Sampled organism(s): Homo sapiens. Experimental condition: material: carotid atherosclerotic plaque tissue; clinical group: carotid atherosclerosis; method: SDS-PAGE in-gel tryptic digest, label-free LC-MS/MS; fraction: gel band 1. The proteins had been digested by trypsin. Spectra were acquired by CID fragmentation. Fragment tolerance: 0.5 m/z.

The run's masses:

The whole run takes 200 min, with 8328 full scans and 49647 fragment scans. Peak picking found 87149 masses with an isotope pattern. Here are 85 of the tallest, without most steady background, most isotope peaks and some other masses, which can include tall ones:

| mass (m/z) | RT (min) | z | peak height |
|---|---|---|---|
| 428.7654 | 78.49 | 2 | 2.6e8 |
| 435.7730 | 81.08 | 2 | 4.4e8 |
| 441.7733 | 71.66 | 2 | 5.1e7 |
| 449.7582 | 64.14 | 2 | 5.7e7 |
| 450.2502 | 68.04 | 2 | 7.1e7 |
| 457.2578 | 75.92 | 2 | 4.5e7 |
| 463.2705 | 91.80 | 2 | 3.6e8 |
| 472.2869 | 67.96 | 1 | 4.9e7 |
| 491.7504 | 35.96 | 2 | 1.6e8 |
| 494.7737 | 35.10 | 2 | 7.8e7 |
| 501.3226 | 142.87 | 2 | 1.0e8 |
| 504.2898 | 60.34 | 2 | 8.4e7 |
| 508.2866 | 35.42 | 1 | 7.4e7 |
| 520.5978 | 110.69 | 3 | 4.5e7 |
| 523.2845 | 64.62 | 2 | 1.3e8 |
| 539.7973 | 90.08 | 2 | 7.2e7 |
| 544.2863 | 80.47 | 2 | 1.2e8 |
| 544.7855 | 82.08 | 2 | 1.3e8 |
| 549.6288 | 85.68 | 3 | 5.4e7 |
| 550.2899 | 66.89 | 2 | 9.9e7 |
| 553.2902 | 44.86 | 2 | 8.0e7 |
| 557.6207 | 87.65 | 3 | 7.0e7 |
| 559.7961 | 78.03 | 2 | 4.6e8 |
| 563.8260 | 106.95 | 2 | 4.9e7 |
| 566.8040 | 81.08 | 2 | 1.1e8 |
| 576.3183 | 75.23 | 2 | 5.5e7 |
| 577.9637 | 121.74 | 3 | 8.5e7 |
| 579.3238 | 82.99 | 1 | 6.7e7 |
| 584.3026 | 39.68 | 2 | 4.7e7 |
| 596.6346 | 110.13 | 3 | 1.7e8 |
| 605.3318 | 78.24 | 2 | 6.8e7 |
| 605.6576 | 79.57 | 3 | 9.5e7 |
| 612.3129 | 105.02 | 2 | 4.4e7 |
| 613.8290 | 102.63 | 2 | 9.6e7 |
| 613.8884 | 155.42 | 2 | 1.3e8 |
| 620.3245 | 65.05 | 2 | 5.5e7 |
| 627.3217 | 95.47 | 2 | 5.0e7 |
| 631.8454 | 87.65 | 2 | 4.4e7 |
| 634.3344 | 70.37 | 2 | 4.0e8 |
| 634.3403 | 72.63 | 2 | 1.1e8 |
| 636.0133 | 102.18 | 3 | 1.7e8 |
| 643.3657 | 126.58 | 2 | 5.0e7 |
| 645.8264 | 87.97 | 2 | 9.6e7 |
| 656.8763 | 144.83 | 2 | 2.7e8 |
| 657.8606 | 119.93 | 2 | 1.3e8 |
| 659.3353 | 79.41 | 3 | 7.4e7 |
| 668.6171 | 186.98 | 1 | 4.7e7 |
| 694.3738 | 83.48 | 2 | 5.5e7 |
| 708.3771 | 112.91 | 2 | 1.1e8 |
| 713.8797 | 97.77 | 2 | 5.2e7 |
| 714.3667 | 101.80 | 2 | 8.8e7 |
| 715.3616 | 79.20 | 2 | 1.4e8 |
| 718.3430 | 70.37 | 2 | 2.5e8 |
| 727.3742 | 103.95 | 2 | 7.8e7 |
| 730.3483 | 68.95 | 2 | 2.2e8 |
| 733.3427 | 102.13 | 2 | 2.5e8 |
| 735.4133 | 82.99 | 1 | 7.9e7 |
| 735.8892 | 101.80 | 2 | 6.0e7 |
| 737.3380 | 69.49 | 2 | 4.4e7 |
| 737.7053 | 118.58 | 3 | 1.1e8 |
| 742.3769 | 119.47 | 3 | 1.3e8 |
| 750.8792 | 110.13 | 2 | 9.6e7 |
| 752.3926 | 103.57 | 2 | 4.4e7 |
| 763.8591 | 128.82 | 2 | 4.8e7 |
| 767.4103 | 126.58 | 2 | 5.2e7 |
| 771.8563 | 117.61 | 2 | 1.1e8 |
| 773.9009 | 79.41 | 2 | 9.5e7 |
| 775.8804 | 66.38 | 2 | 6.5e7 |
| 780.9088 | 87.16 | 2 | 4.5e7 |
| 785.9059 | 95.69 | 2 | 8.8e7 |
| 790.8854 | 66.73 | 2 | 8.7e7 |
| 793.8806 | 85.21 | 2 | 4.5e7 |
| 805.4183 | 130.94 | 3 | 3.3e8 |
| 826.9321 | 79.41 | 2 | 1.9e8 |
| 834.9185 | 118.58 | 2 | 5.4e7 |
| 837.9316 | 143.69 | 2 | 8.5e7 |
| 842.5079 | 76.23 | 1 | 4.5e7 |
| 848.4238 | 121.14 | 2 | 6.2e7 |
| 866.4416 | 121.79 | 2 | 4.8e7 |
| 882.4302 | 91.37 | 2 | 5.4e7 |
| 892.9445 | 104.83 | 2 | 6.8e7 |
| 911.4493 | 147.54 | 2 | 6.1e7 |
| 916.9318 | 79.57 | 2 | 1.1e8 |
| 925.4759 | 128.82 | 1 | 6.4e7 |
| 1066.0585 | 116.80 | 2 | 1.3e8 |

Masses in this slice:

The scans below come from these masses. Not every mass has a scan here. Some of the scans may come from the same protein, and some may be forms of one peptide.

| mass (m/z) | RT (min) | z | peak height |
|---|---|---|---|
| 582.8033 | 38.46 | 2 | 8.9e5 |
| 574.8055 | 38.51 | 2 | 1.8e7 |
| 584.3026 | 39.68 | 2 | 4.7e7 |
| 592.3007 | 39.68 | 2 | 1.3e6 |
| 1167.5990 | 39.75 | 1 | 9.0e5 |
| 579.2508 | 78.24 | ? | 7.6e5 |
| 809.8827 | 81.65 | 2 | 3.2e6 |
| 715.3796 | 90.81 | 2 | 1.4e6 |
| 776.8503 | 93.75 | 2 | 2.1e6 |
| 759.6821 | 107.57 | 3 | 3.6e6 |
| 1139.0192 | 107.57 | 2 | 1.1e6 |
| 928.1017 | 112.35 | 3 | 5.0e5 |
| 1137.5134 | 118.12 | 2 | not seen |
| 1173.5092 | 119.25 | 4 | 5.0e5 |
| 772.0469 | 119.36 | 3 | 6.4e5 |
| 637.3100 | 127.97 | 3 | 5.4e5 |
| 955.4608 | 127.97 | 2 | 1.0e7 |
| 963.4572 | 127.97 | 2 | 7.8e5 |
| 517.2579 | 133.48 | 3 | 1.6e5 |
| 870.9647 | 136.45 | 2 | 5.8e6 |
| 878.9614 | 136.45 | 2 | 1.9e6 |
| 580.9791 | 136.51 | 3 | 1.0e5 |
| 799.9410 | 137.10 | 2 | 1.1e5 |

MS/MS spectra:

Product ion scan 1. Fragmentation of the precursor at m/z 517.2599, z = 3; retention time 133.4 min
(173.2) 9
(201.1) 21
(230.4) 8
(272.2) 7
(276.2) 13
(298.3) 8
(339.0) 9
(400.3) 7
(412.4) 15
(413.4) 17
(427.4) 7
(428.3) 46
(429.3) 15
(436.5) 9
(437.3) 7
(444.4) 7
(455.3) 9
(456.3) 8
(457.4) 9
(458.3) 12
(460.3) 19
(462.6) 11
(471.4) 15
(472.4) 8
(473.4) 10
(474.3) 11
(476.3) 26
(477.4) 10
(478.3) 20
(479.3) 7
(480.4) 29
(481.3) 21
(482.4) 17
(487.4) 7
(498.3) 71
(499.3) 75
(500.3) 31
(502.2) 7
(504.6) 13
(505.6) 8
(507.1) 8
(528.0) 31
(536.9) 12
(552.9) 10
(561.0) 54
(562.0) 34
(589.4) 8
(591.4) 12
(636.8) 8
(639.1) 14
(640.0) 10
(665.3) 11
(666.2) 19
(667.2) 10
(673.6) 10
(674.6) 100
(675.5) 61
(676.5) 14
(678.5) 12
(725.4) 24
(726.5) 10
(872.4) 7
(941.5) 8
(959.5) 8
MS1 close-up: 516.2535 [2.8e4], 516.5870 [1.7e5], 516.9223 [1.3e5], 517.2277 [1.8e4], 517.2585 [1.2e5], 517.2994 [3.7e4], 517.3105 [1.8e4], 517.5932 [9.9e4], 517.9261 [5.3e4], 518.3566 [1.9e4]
Suggested sequence: AEAGVPAEFSIW[+15.9949]TR (75%)
Assignments: 173.2 -> a2, 201.1 -> b2, 272.2 -> b3, 276.2 -> y2, 400.3 -> a5, 413.4 -> y6^2+, 428.3 -> b5, 429.3 -> b5 iso1, 460.3 -> y3-H2O, 471.4 -> b10-H2O^2+, 478.3 -> y3, 479.3 -> y3 iso1, 480.4 -> b10^2+, 528.0 -> b11-H2O^2+, 536.9 -> b11^2+, 591.4 -> y4, 678.5 -> y5, 725.4 -> b8, 726.5 -> b8 iso1, 872.4 -> b9, 959.5 -> b10

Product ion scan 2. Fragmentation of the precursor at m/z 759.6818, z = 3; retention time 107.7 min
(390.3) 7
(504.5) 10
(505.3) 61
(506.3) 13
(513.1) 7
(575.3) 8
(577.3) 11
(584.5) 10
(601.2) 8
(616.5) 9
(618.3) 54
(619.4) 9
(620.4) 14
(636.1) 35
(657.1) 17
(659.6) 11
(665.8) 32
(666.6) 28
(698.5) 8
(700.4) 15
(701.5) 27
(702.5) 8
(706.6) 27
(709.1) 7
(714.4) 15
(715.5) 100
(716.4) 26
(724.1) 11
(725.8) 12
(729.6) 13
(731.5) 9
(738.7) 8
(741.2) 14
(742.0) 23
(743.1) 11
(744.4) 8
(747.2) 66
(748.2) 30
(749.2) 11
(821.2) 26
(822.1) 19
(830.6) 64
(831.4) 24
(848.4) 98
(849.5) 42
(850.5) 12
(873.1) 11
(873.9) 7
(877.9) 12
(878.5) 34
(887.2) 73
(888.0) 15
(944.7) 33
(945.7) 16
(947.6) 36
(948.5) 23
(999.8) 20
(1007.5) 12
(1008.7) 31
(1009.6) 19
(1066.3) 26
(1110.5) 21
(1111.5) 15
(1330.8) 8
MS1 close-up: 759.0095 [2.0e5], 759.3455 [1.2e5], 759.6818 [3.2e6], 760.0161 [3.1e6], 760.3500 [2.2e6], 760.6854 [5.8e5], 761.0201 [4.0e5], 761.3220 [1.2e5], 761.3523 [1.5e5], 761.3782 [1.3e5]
Suggested sequence: VHSPSGALEEC[+57.0215]YVTEIDQDK (99%)
Assignments: 390.3 -> y3, 504.5 -> b10^2+, 505.3 -> y4, 506.3 -> y4 iso1, 575.3 -> b11-H2O^2+, 584.5 -> b11^2+, 601.2 -> y5-NH3, 618.3 -> y5, 619.4 -> y5 iso1, 636.1 -> y10^2+ or b7, 665.8 -> b12^2+, 700.4 -> y11^2+, 715.5 -> b13^2+, 747.2 -> y6, 748.2 -> y6 iso1, 821.2 -> y13^2+ or b15-H2O^2+, 830.6 -> b15^2+, 848.4 -> y7, 849.5 -> y7 iso1, 877.9 -> b16-H2O^2+, 878.5 -> b9, 887.2 -> b16^2+, 944.7 -> b17^2+, 947.6 -> y8, 948.5 -> y8 iso1, 1007.5 -> b10, 1008.7 -> b18^2+, 1066.3 -> b19^2+, 1110.5 -> y9, 1111.5 -> y9 iso1

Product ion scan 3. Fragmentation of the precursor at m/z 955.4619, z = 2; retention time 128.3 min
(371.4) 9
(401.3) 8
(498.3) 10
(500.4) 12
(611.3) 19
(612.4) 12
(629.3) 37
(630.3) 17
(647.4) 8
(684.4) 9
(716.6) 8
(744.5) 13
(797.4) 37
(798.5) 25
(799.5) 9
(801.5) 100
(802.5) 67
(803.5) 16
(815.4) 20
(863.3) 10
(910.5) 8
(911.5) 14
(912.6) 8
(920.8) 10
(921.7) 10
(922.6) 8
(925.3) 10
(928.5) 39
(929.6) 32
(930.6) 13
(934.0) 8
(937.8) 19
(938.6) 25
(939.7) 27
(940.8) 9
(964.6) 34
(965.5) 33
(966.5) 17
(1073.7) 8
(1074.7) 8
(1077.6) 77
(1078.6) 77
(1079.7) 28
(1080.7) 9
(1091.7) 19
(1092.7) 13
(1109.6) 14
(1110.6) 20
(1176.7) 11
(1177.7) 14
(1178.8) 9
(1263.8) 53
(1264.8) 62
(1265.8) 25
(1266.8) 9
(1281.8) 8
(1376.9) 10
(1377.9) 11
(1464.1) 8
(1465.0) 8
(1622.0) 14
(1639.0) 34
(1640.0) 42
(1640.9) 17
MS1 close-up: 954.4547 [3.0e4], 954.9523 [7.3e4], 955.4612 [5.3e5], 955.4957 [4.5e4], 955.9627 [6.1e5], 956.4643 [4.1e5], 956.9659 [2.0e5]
Suggested sequence: EGPYSISVLYGDEEVPR (99%)
Assignments: 371.4 -> y3, 500.4 -> y4, 611.3 -> y5-H2O, 629.3 -> y5, 630.3 -> y5 iso1, 647.4 -> b6, 716.6 -> b7-H2O, 744.5 -> y6, 801.5 -> y7, 802.5 -> y7 iso1, 815.4 -> b8-H2O, 928.5 -> b9-H2O, 964.6 -> y8, 1077.6 -> y9, 1091.7 -> b10-H2O, 1092.7 -> b10-H2O iso1, 1109.6 -> b10, 1176.7 -> y10, 1263.8 -> y11, 1281.8 -> b12, 1376.9 -> y12, 1639.0 -> b15, 1640.0 -> b15 iso1

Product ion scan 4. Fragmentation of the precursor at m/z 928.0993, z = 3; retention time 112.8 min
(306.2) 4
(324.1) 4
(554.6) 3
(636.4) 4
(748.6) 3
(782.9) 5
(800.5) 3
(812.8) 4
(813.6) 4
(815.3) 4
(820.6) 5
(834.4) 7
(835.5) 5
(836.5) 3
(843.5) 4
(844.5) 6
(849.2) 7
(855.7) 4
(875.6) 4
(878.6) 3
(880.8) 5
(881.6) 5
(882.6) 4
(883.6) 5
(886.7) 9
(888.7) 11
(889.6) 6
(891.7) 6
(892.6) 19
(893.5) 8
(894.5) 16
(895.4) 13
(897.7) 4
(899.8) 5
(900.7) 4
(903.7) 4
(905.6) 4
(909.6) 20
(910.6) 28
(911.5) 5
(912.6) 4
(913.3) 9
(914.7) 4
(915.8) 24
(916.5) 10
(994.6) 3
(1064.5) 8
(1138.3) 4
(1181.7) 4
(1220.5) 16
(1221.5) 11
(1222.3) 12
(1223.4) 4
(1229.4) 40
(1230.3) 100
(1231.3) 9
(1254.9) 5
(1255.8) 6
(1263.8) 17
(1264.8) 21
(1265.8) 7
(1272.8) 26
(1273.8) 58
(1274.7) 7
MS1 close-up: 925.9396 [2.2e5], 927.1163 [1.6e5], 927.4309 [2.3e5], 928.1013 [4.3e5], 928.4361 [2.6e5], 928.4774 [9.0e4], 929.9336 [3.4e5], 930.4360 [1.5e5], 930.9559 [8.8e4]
Suggested sequence: no peptide assigned

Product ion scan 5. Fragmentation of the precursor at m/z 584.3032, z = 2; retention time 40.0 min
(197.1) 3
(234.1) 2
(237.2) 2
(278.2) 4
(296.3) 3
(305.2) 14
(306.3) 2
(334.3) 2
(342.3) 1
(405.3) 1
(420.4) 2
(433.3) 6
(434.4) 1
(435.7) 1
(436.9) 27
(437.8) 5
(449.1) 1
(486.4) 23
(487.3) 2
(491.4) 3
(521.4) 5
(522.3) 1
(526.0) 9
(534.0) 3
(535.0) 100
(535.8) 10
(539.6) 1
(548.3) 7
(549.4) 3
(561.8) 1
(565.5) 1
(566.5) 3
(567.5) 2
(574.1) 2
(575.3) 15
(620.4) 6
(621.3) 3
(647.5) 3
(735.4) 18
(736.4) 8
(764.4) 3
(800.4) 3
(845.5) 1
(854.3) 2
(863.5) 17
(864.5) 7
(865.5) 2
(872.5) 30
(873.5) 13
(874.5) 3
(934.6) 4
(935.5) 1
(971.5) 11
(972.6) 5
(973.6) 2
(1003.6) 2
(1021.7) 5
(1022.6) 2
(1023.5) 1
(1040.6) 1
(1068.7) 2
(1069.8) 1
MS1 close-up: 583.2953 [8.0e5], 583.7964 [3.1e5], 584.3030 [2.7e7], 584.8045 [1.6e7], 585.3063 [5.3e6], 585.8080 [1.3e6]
Suggested sequence: VPVHDVTDASK (99%)
Assignments: 197.1 -> b2, 278.2 -> b3-H2O, 296.3 -> b3, 305.2 -> y3, 433.3 -> b4, 434.4 -> b4 iso1, 436.9 -> y8^2+, 486.4 -> y9^2+, 521.4 -> y5, 522.3 -> y5 iso1, 526.0 -> y10-H2O^2+, 535.0 -> y10^2+, 548.3 -> b5, 549.4 -> b5 iso1, 575.3 -> prec-H2O^2+, 620.4 -> y6, 621.3 -> y6 iso1, 647.5 -> b6, 735.4 -> y7, 736.4 -> y7 iso1, 863.5 -> b8, 864.5 -> b8 iso1, 872.5 -> y8, 873.5 -> y8 iso1, 934.6 -> b9, 935.5 -> b9 iso1, 971.5 -> y9, 972.6 -> y9 iso1, 1003.6 -> b10-H2O, 1021.7 -> b10, 1022.6 -> b10 iso1, 1068.7 -> y10, 1069.8 -> y10 iso1

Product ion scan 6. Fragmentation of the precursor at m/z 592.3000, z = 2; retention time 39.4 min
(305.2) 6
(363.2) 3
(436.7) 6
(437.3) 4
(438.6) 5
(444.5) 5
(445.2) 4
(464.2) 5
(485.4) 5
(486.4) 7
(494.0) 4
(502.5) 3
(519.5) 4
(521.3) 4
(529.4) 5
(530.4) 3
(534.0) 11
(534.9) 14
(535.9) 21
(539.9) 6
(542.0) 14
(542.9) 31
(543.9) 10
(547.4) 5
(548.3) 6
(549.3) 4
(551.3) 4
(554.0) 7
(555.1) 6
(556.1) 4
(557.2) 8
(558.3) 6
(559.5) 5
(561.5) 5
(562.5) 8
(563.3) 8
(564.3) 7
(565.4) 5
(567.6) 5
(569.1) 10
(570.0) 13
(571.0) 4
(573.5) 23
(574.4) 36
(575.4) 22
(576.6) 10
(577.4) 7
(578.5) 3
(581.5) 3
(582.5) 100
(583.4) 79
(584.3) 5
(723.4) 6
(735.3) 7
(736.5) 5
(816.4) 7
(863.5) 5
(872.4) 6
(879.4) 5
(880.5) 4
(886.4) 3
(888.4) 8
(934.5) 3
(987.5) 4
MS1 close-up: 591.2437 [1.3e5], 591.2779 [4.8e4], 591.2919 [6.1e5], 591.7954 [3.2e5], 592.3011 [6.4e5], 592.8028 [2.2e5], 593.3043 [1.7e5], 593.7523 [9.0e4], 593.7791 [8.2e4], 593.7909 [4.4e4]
Compared with scan 5, the neutral mass is about 15.99 Da heavier. The peaks in common include that scan's y3, y5 and y7. Shifted by that mass, divided by the ion's charge: that scan's b8 to 879.4, y8 to 888.4, y9 to 987.5, y10^2+ to 542.9.
Suggested sequence: VPVH[+15.9949]DVTDASK (50%); else VP[+15.9949]VHDVTDASK (35%)
Localization is not certain.
Assignments under the best match: 305.2 -> y3, 521.3 -> y5, 534.0 -> y10-H2O^2+, 542.9 -> y10^2+, 735.3 -> y7, 879.4 -> b8, 888.4 -> y8, 987.5 -> y9

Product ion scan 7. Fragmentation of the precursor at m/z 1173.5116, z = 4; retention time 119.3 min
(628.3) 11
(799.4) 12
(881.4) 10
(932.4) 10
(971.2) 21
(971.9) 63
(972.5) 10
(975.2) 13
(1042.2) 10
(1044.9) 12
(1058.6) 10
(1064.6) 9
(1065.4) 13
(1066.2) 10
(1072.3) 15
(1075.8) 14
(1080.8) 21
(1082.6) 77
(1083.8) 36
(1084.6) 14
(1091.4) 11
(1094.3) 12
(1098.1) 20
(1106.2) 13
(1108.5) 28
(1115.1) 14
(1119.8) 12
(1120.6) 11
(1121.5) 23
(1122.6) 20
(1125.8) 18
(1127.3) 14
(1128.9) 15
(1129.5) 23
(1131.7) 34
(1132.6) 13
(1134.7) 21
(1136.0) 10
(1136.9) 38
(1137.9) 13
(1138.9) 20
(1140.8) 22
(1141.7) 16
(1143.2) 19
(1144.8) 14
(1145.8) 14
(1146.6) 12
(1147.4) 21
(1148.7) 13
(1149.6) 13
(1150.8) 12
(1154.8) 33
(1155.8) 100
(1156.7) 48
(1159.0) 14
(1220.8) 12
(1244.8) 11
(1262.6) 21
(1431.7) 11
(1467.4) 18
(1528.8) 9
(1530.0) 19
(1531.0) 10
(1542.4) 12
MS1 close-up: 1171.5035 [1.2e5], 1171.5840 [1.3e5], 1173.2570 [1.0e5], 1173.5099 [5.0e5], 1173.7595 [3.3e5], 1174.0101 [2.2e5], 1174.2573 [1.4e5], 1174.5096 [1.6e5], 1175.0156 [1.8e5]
Suggested sequence: NLIGTYMC[+57.0215]IC[+71.0371]GPGYQRRPDGEGC[+57.0215]VDENEC[+57.0215]QTKP[+15.9949]GIC[+57.0215]ENGR (25%); else NLIGTYMC[+57.0215]IC[+71.0371]GP[+15.9949]GYQRRPDGEGC[+57.0215]VDENEC[+57.0215]QTKPGIC[+57.0215]ENGR (5%)
Localization is not certain.
Assignments under the best match: 1129.5 -> y10-H2O, 1147.4 -> y10

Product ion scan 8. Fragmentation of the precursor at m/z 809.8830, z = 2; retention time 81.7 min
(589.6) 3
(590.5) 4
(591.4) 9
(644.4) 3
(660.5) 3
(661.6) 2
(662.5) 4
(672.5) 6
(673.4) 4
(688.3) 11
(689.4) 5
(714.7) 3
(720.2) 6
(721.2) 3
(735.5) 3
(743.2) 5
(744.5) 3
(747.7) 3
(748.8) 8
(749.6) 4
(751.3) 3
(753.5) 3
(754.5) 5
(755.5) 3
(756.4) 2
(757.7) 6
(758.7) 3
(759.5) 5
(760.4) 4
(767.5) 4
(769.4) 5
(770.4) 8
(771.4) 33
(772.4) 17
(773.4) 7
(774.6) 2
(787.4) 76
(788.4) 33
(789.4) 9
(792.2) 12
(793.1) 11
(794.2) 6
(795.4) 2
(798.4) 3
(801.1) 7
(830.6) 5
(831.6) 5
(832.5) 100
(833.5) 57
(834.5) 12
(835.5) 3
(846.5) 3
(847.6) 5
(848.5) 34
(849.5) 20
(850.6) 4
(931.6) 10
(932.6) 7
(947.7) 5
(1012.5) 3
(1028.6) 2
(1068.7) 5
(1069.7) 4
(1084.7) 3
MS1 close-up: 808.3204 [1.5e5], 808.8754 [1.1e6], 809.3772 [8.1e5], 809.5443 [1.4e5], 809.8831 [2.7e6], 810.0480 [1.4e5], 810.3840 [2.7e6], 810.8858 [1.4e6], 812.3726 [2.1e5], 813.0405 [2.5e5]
Suggested sequence: YNEQHVP[+15.9949]GSPFTAR (20%); else YNEQH[+15.9949]VPGSPFTAR (15%)
Localization is not certain.
Assignments under the best match: 591.4 -> y5, 644.4 -> a5, 672.5 -> b5, 735.5 -> y7, 754.5 -> b6-NH3, 755.5 -> b6-NH3 iso1, 771.4 -> b6, 772.4 -> b6 iso1, 848.5 -> y8, 849.5 -> y8 iso1, 1028.6 -> b9, 1084.7 -> y10

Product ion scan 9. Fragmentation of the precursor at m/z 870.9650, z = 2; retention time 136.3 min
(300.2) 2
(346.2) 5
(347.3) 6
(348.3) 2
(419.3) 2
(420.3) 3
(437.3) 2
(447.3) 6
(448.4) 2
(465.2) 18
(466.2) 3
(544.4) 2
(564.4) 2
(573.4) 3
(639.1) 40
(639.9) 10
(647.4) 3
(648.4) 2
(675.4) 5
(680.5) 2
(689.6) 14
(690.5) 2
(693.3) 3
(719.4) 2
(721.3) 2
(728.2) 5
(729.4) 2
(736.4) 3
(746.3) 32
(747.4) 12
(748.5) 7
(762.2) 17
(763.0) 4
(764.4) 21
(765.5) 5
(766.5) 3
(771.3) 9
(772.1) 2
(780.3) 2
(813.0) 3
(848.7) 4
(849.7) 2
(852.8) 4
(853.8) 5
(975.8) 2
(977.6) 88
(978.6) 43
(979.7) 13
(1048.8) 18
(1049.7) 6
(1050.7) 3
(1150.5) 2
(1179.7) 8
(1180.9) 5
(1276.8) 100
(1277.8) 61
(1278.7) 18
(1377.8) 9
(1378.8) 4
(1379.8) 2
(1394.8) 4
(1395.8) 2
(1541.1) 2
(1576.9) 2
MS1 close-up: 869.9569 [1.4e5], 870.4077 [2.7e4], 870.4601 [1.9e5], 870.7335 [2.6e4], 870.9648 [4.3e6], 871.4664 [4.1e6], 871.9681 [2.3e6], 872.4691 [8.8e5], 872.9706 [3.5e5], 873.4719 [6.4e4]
Suggested sequence: VTYTPMAPGSYLISIK (99%)
Assignments: 346.2 -> b3-H2O, 347.3 -> y3, 437.3 -> a4, 447.3 -> b4-H2O, 448.4 -> b4-H2O iso1, 465.2 -> b4, 466.2 -> b4 iso1, 544.4 -> b5-H2O, 573.4 -> y5, 639.1 -> y12^2+, 675.4 -> b6-H2O, 680.5 -> y13-H2O^2+, 689.6 -> y13^2+, 693.3 -> b6, 746.3 -> b7-H2O, 747.4 -> b7-H2O iso1, 762.2 -> y14-H2O^2+, 764.4 -> b7, 765.5 -> b7 iso1, 771.3 -> y14^2+, 977.6 -> y9, 978.6 -> y9 iso1, 1048.8 -> y10, 1049.7 -> y10 iso1, 1150.5 -> b11-H2O, 1179.7 -> y11, 1180.9 -> y11 iso1, 1276.8 -> y12, 1277.8 -> y12 iso1, 1377.8 -> y13, 1378.8 -> y13 iso1, 1394.8 -> b13, 1395.8 -> b13 iso1, 1576.9 -> b15-H2O

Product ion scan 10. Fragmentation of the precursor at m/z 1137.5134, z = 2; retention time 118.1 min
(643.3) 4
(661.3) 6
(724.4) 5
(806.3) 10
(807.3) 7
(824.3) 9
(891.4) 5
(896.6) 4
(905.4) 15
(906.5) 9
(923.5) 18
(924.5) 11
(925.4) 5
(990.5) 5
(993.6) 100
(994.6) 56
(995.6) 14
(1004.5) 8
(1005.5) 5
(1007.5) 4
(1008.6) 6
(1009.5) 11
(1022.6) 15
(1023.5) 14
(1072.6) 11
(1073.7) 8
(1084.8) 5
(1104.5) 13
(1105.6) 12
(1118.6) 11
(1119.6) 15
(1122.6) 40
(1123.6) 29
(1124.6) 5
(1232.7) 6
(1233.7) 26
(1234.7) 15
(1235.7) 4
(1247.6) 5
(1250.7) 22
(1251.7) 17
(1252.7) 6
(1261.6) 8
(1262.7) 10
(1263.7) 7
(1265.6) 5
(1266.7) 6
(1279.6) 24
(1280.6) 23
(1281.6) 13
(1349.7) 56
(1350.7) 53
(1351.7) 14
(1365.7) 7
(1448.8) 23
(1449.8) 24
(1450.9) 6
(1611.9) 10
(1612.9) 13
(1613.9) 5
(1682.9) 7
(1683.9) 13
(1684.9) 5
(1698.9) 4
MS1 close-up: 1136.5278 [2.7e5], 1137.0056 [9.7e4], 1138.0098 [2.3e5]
Suggested sequence: none found

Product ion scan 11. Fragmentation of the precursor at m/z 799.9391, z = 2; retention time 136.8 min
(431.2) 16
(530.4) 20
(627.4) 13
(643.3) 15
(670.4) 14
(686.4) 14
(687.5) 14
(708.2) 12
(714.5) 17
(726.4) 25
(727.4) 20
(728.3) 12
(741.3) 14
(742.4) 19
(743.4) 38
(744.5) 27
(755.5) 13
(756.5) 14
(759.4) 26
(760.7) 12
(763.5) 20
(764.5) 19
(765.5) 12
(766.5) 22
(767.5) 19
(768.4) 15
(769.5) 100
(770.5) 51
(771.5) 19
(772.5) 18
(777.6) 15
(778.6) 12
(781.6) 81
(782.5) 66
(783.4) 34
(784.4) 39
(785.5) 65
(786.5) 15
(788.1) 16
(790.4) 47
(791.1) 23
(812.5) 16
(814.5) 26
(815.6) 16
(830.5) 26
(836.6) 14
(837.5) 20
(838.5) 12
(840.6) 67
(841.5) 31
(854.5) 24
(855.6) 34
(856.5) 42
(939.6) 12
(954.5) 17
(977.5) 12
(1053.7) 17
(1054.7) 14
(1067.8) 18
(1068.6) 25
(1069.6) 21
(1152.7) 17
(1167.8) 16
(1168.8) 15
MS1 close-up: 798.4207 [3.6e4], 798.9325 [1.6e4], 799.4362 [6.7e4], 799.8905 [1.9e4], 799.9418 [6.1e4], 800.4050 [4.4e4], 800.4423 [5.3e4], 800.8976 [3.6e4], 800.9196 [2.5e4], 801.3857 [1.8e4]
Suggested sequence: no confident match

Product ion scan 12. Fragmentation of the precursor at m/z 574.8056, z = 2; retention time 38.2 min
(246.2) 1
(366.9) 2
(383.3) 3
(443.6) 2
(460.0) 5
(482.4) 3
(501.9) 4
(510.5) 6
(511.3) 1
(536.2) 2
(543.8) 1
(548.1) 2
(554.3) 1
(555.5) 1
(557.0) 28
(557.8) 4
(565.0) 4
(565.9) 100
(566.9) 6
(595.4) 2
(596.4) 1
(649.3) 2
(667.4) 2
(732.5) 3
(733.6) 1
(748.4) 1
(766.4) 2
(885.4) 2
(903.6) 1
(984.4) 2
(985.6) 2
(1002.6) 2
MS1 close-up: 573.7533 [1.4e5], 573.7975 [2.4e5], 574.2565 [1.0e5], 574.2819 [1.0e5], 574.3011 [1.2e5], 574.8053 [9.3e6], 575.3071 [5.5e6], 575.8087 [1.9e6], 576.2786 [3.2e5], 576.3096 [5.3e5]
Suggested sequence: ETGEHLVHVK (99%)
Assignments: 246.2 -> y2, 366.9 -> y6^2+, 383.3 -> y3, 460.0 -> y8^2+, 482.4 -> y4, 510.5 -> y9^2+, 554.3 -> b5, 565.9 -> prec-H2O^2+, 595.4 -> y5, 649.3 -> b6-H2O, 667.4 -> b6, 732.5 -> y6, 733.6 -> y6 iso1, 748.4 -> b7-H2O, 766.4 -> b7, 984.4 -> b9-H2O

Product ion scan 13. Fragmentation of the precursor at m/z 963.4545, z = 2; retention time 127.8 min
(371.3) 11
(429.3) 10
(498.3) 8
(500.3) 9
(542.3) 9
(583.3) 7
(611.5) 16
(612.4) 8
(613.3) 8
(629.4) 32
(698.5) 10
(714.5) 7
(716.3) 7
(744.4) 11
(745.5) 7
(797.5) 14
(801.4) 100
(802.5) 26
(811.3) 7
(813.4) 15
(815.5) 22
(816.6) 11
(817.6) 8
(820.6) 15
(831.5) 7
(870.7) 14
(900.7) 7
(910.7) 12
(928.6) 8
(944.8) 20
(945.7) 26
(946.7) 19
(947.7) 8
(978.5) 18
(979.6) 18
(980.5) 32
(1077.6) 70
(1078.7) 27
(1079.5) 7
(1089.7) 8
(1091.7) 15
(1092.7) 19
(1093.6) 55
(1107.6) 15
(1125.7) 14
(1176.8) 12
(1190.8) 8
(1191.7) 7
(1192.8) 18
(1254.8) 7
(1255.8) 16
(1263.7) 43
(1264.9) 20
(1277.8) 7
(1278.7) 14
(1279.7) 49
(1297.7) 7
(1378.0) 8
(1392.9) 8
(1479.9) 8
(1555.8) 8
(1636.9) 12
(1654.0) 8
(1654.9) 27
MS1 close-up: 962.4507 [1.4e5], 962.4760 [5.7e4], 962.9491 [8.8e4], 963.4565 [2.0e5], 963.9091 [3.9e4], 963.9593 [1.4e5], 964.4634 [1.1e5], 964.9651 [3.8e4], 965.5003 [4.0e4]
Suggested sequence: unassigned

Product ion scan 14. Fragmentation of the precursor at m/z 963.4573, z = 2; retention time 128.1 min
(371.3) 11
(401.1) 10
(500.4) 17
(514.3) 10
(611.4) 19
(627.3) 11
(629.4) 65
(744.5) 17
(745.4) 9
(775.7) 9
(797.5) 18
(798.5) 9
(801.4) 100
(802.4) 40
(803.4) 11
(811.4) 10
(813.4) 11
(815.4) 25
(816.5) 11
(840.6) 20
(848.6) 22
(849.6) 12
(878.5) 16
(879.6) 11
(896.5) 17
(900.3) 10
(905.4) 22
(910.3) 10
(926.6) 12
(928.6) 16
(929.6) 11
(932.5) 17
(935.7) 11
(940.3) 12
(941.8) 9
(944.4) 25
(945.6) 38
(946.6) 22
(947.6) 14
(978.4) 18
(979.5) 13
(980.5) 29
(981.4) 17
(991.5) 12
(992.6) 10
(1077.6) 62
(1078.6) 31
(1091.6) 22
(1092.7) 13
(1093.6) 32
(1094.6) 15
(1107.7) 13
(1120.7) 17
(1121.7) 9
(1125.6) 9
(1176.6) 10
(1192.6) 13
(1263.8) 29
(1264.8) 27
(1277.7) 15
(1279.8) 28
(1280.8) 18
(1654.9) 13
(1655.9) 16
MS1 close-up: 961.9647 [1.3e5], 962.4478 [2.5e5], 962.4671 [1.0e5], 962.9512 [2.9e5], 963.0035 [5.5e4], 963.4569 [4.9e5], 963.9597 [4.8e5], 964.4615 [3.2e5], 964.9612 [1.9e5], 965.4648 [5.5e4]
Suggested sequence: unidentified

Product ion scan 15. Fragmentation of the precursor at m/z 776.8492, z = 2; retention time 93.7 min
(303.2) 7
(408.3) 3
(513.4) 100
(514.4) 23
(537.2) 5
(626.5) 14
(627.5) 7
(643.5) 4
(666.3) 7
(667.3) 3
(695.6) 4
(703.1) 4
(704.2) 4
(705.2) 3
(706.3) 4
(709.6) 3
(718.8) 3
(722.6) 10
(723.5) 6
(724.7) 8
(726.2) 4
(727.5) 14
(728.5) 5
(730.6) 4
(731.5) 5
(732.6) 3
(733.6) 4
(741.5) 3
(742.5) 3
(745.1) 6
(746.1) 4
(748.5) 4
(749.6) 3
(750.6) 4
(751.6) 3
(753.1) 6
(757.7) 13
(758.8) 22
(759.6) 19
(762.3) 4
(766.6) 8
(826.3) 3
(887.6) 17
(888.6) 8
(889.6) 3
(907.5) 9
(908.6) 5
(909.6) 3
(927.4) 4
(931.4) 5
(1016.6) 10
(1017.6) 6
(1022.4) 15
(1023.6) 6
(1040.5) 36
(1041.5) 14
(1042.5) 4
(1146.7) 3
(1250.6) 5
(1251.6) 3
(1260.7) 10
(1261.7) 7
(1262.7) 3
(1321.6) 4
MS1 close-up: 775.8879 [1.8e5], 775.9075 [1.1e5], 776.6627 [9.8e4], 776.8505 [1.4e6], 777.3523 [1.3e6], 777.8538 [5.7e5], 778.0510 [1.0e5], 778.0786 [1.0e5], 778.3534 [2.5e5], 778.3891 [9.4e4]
Suggested sequence: YEDEEC[+57.0215]TLPIAGR (99%)
Assignments: 303.2 -> y3, 408.3 -> b3, 513.4 -> y5, 514.4 -> y5 iso1, 537.2 -> b4, 626.5 -> y6, 627.5 -> y6 iso1, 666.3 -> b5, 667.3 -> b5 iso1, 727.5 -> y7, 728.5 -> y7 iso1, 826.3 -> b6, 887.6 -> y8, 888.6 -> y8 iso1, 927.4 -> b7, 1016.6 -> y9, 1017.6 -> y9 iso1, 1022.4 -> b8-H2O, 1023.6 -> b8-H2O iso1, 1040.5 -> b8, 1041.5 -> b8 iso1, 1250.6 -> b10, 1251.6 -> b10 iso1, 1260.7 -> y11, 1261.7 -> y11 iso1, 1321.6 -> b11

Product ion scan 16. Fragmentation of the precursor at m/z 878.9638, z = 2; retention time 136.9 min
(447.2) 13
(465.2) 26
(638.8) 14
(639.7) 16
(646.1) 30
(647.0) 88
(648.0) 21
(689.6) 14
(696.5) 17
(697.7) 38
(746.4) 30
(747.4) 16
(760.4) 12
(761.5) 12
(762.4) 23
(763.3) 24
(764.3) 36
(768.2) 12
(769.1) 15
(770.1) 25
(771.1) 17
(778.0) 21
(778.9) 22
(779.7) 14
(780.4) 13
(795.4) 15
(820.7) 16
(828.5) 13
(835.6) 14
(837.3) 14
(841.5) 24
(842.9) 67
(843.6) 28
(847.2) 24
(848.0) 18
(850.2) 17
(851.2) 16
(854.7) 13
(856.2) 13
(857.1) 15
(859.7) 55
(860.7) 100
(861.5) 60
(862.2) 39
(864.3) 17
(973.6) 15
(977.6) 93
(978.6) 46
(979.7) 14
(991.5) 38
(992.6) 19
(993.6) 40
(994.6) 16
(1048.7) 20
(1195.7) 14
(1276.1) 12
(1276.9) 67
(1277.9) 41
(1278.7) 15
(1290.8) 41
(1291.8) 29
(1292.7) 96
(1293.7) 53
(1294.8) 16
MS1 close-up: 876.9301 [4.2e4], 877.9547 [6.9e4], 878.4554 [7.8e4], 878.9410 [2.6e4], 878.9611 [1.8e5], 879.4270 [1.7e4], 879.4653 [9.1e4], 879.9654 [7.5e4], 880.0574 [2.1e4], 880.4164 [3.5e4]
Suggested sequence: VTYTPMAP[+15.9949]GSYLISIK (25%); else VTYTPM[+15.9949]APGSYLISIK (10%)
Localization is not certain.
Assignments under the best match: 447.2 -> b4-H2O, 465.2 -> b4, 647.0 -> y12^2+, 697.7 -> y13^2+, 746.4 -> b7-H2O, 747.4 -> b7-H2O iso1, 764.3 -> b7, 778.9 -> y14^2+, 993.6 -> y9, 994.6 -> y9 iso1, 1195.7 -> y11, 1292.7 -> y12, 1293.7 -> y12 iso1

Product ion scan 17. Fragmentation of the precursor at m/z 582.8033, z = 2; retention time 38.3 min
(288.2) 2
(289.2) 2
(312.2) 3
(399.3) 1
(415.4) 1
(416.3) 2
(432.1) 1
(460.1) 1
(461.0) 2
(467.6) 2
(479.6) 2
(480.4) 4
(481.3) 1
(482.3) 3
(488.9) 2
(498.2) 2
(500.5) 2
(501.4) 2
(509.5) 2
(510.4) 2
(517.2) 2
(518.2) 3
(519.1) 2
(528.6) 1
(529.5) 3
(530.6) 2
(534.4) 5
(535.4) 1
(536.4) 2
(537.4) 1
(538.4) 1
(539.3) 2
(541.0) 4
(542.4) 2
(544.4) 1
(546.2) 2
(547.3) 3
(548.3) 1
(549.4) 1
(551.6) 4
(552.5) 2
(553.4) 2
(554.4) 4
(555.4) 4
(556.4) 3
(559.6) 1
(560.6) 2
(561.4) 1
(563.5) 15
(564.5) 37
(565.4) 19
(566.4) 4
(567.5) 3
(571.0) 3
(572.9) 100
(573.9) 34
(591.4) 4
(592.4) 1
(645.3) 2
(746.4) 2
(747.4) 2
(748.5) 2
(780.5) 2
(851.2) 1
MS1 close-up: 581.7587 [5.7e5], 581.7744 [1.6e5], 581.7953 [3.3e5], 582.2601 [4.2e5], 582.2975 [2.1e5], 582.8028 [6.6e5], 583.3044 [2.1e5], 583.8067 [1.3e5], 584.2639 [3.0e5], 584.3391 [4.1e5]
Suggested sequence: ETGEHLVH[+15.9949]VK (40%)
Assignments: 480.4 -> y4-H2O, 481.3 -> y4-H2O iso1, 498.2 -> y4, 536.4 -> b5-H2O, 554.4 -> b5

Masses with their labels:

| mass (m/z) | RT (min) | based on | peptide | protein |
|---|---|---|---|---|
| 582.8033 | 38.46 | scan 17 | ETGEHLVH[+15.9949]VK (only a guess) | FLNA, if the peptide is right |
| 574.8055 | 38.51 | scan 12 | ETGEHLVHVK | FLNA |
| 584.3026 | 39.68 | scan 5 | VPVHDVTDASK | FLNA |
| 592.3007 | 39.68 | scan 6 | VPVH[+15.9949]DVTDASK (site uncertain) | FLNA |
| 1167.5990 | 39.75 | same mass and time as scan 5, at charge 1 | VPVHDVTDASK | FLNA |
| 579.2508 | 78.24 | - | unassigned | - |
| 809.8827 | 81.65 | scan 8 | YNEQHVP[+15.9949]GSPFTAR (only a guess) | FLNA, if the peptide is right |
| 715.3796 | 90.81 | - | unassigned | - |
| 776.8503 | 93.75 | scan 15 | YEDEEC[+57.0215]TLPIAGR | FBN1 |
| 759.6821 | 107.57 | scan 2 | VHSPSGALEEC[+57.0215]YVTEIDQDK | FLNA |
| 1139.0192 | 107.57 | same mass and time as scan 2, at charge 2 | VHSPSGALEEC[+57.0215]YVTEIDQDK | FLNA |
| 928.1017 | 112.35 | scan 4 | unassigned | - |
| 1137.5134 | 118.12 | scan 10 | unassigned | - |
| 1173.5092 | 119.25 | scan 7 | NLIGTYMC[+57.0215]IC[+71.0371]GPGYQRRPDGEGC[+57.0215]VDENEC[+57.0215]QTKP[+15.9949]GIC[+57.0215]ENGR (only a guess) | FBN1, if the peptide is right |
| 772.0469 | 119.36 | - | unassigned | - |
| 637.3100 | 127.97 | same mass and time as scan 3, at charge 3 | EGPYSISVLYGDEEVPR | FLNA |
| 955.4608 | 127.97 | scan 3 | EGPYSISVLYGDEEVPR | FLNA |
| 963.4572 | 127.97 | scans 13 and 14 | unassigned | - |
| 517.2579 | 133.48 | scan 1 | AEAGVPAEFSIW[+15.9949]TR (uncertain) | FLNA, if the peptide is right |
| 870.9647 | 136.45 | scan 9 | VTYTPMAPGSYLISIK | FLNA |
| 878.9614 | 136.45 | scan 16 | VTYTPMAP[+15.9949]GSYLISIK (only a guess) | FLNA, if the peptide is right |
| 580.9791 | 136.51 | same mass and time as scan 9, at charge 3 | VTYTPMAPGSYLISIK | FLNA |
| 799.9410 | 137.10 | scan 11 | unassigned | - |

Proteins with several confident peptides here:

- Scans 2, 3, 5, 6, 9 and 12: 5 peptides of Filamin-A (FLNA, P21333). These scans cover residues 1440-1450, 1516-1532, 2015-2024, 2368-2387 and 2485-2500 of its 2647 residues. Scans 1, 8, 16 and 17 may belong here too.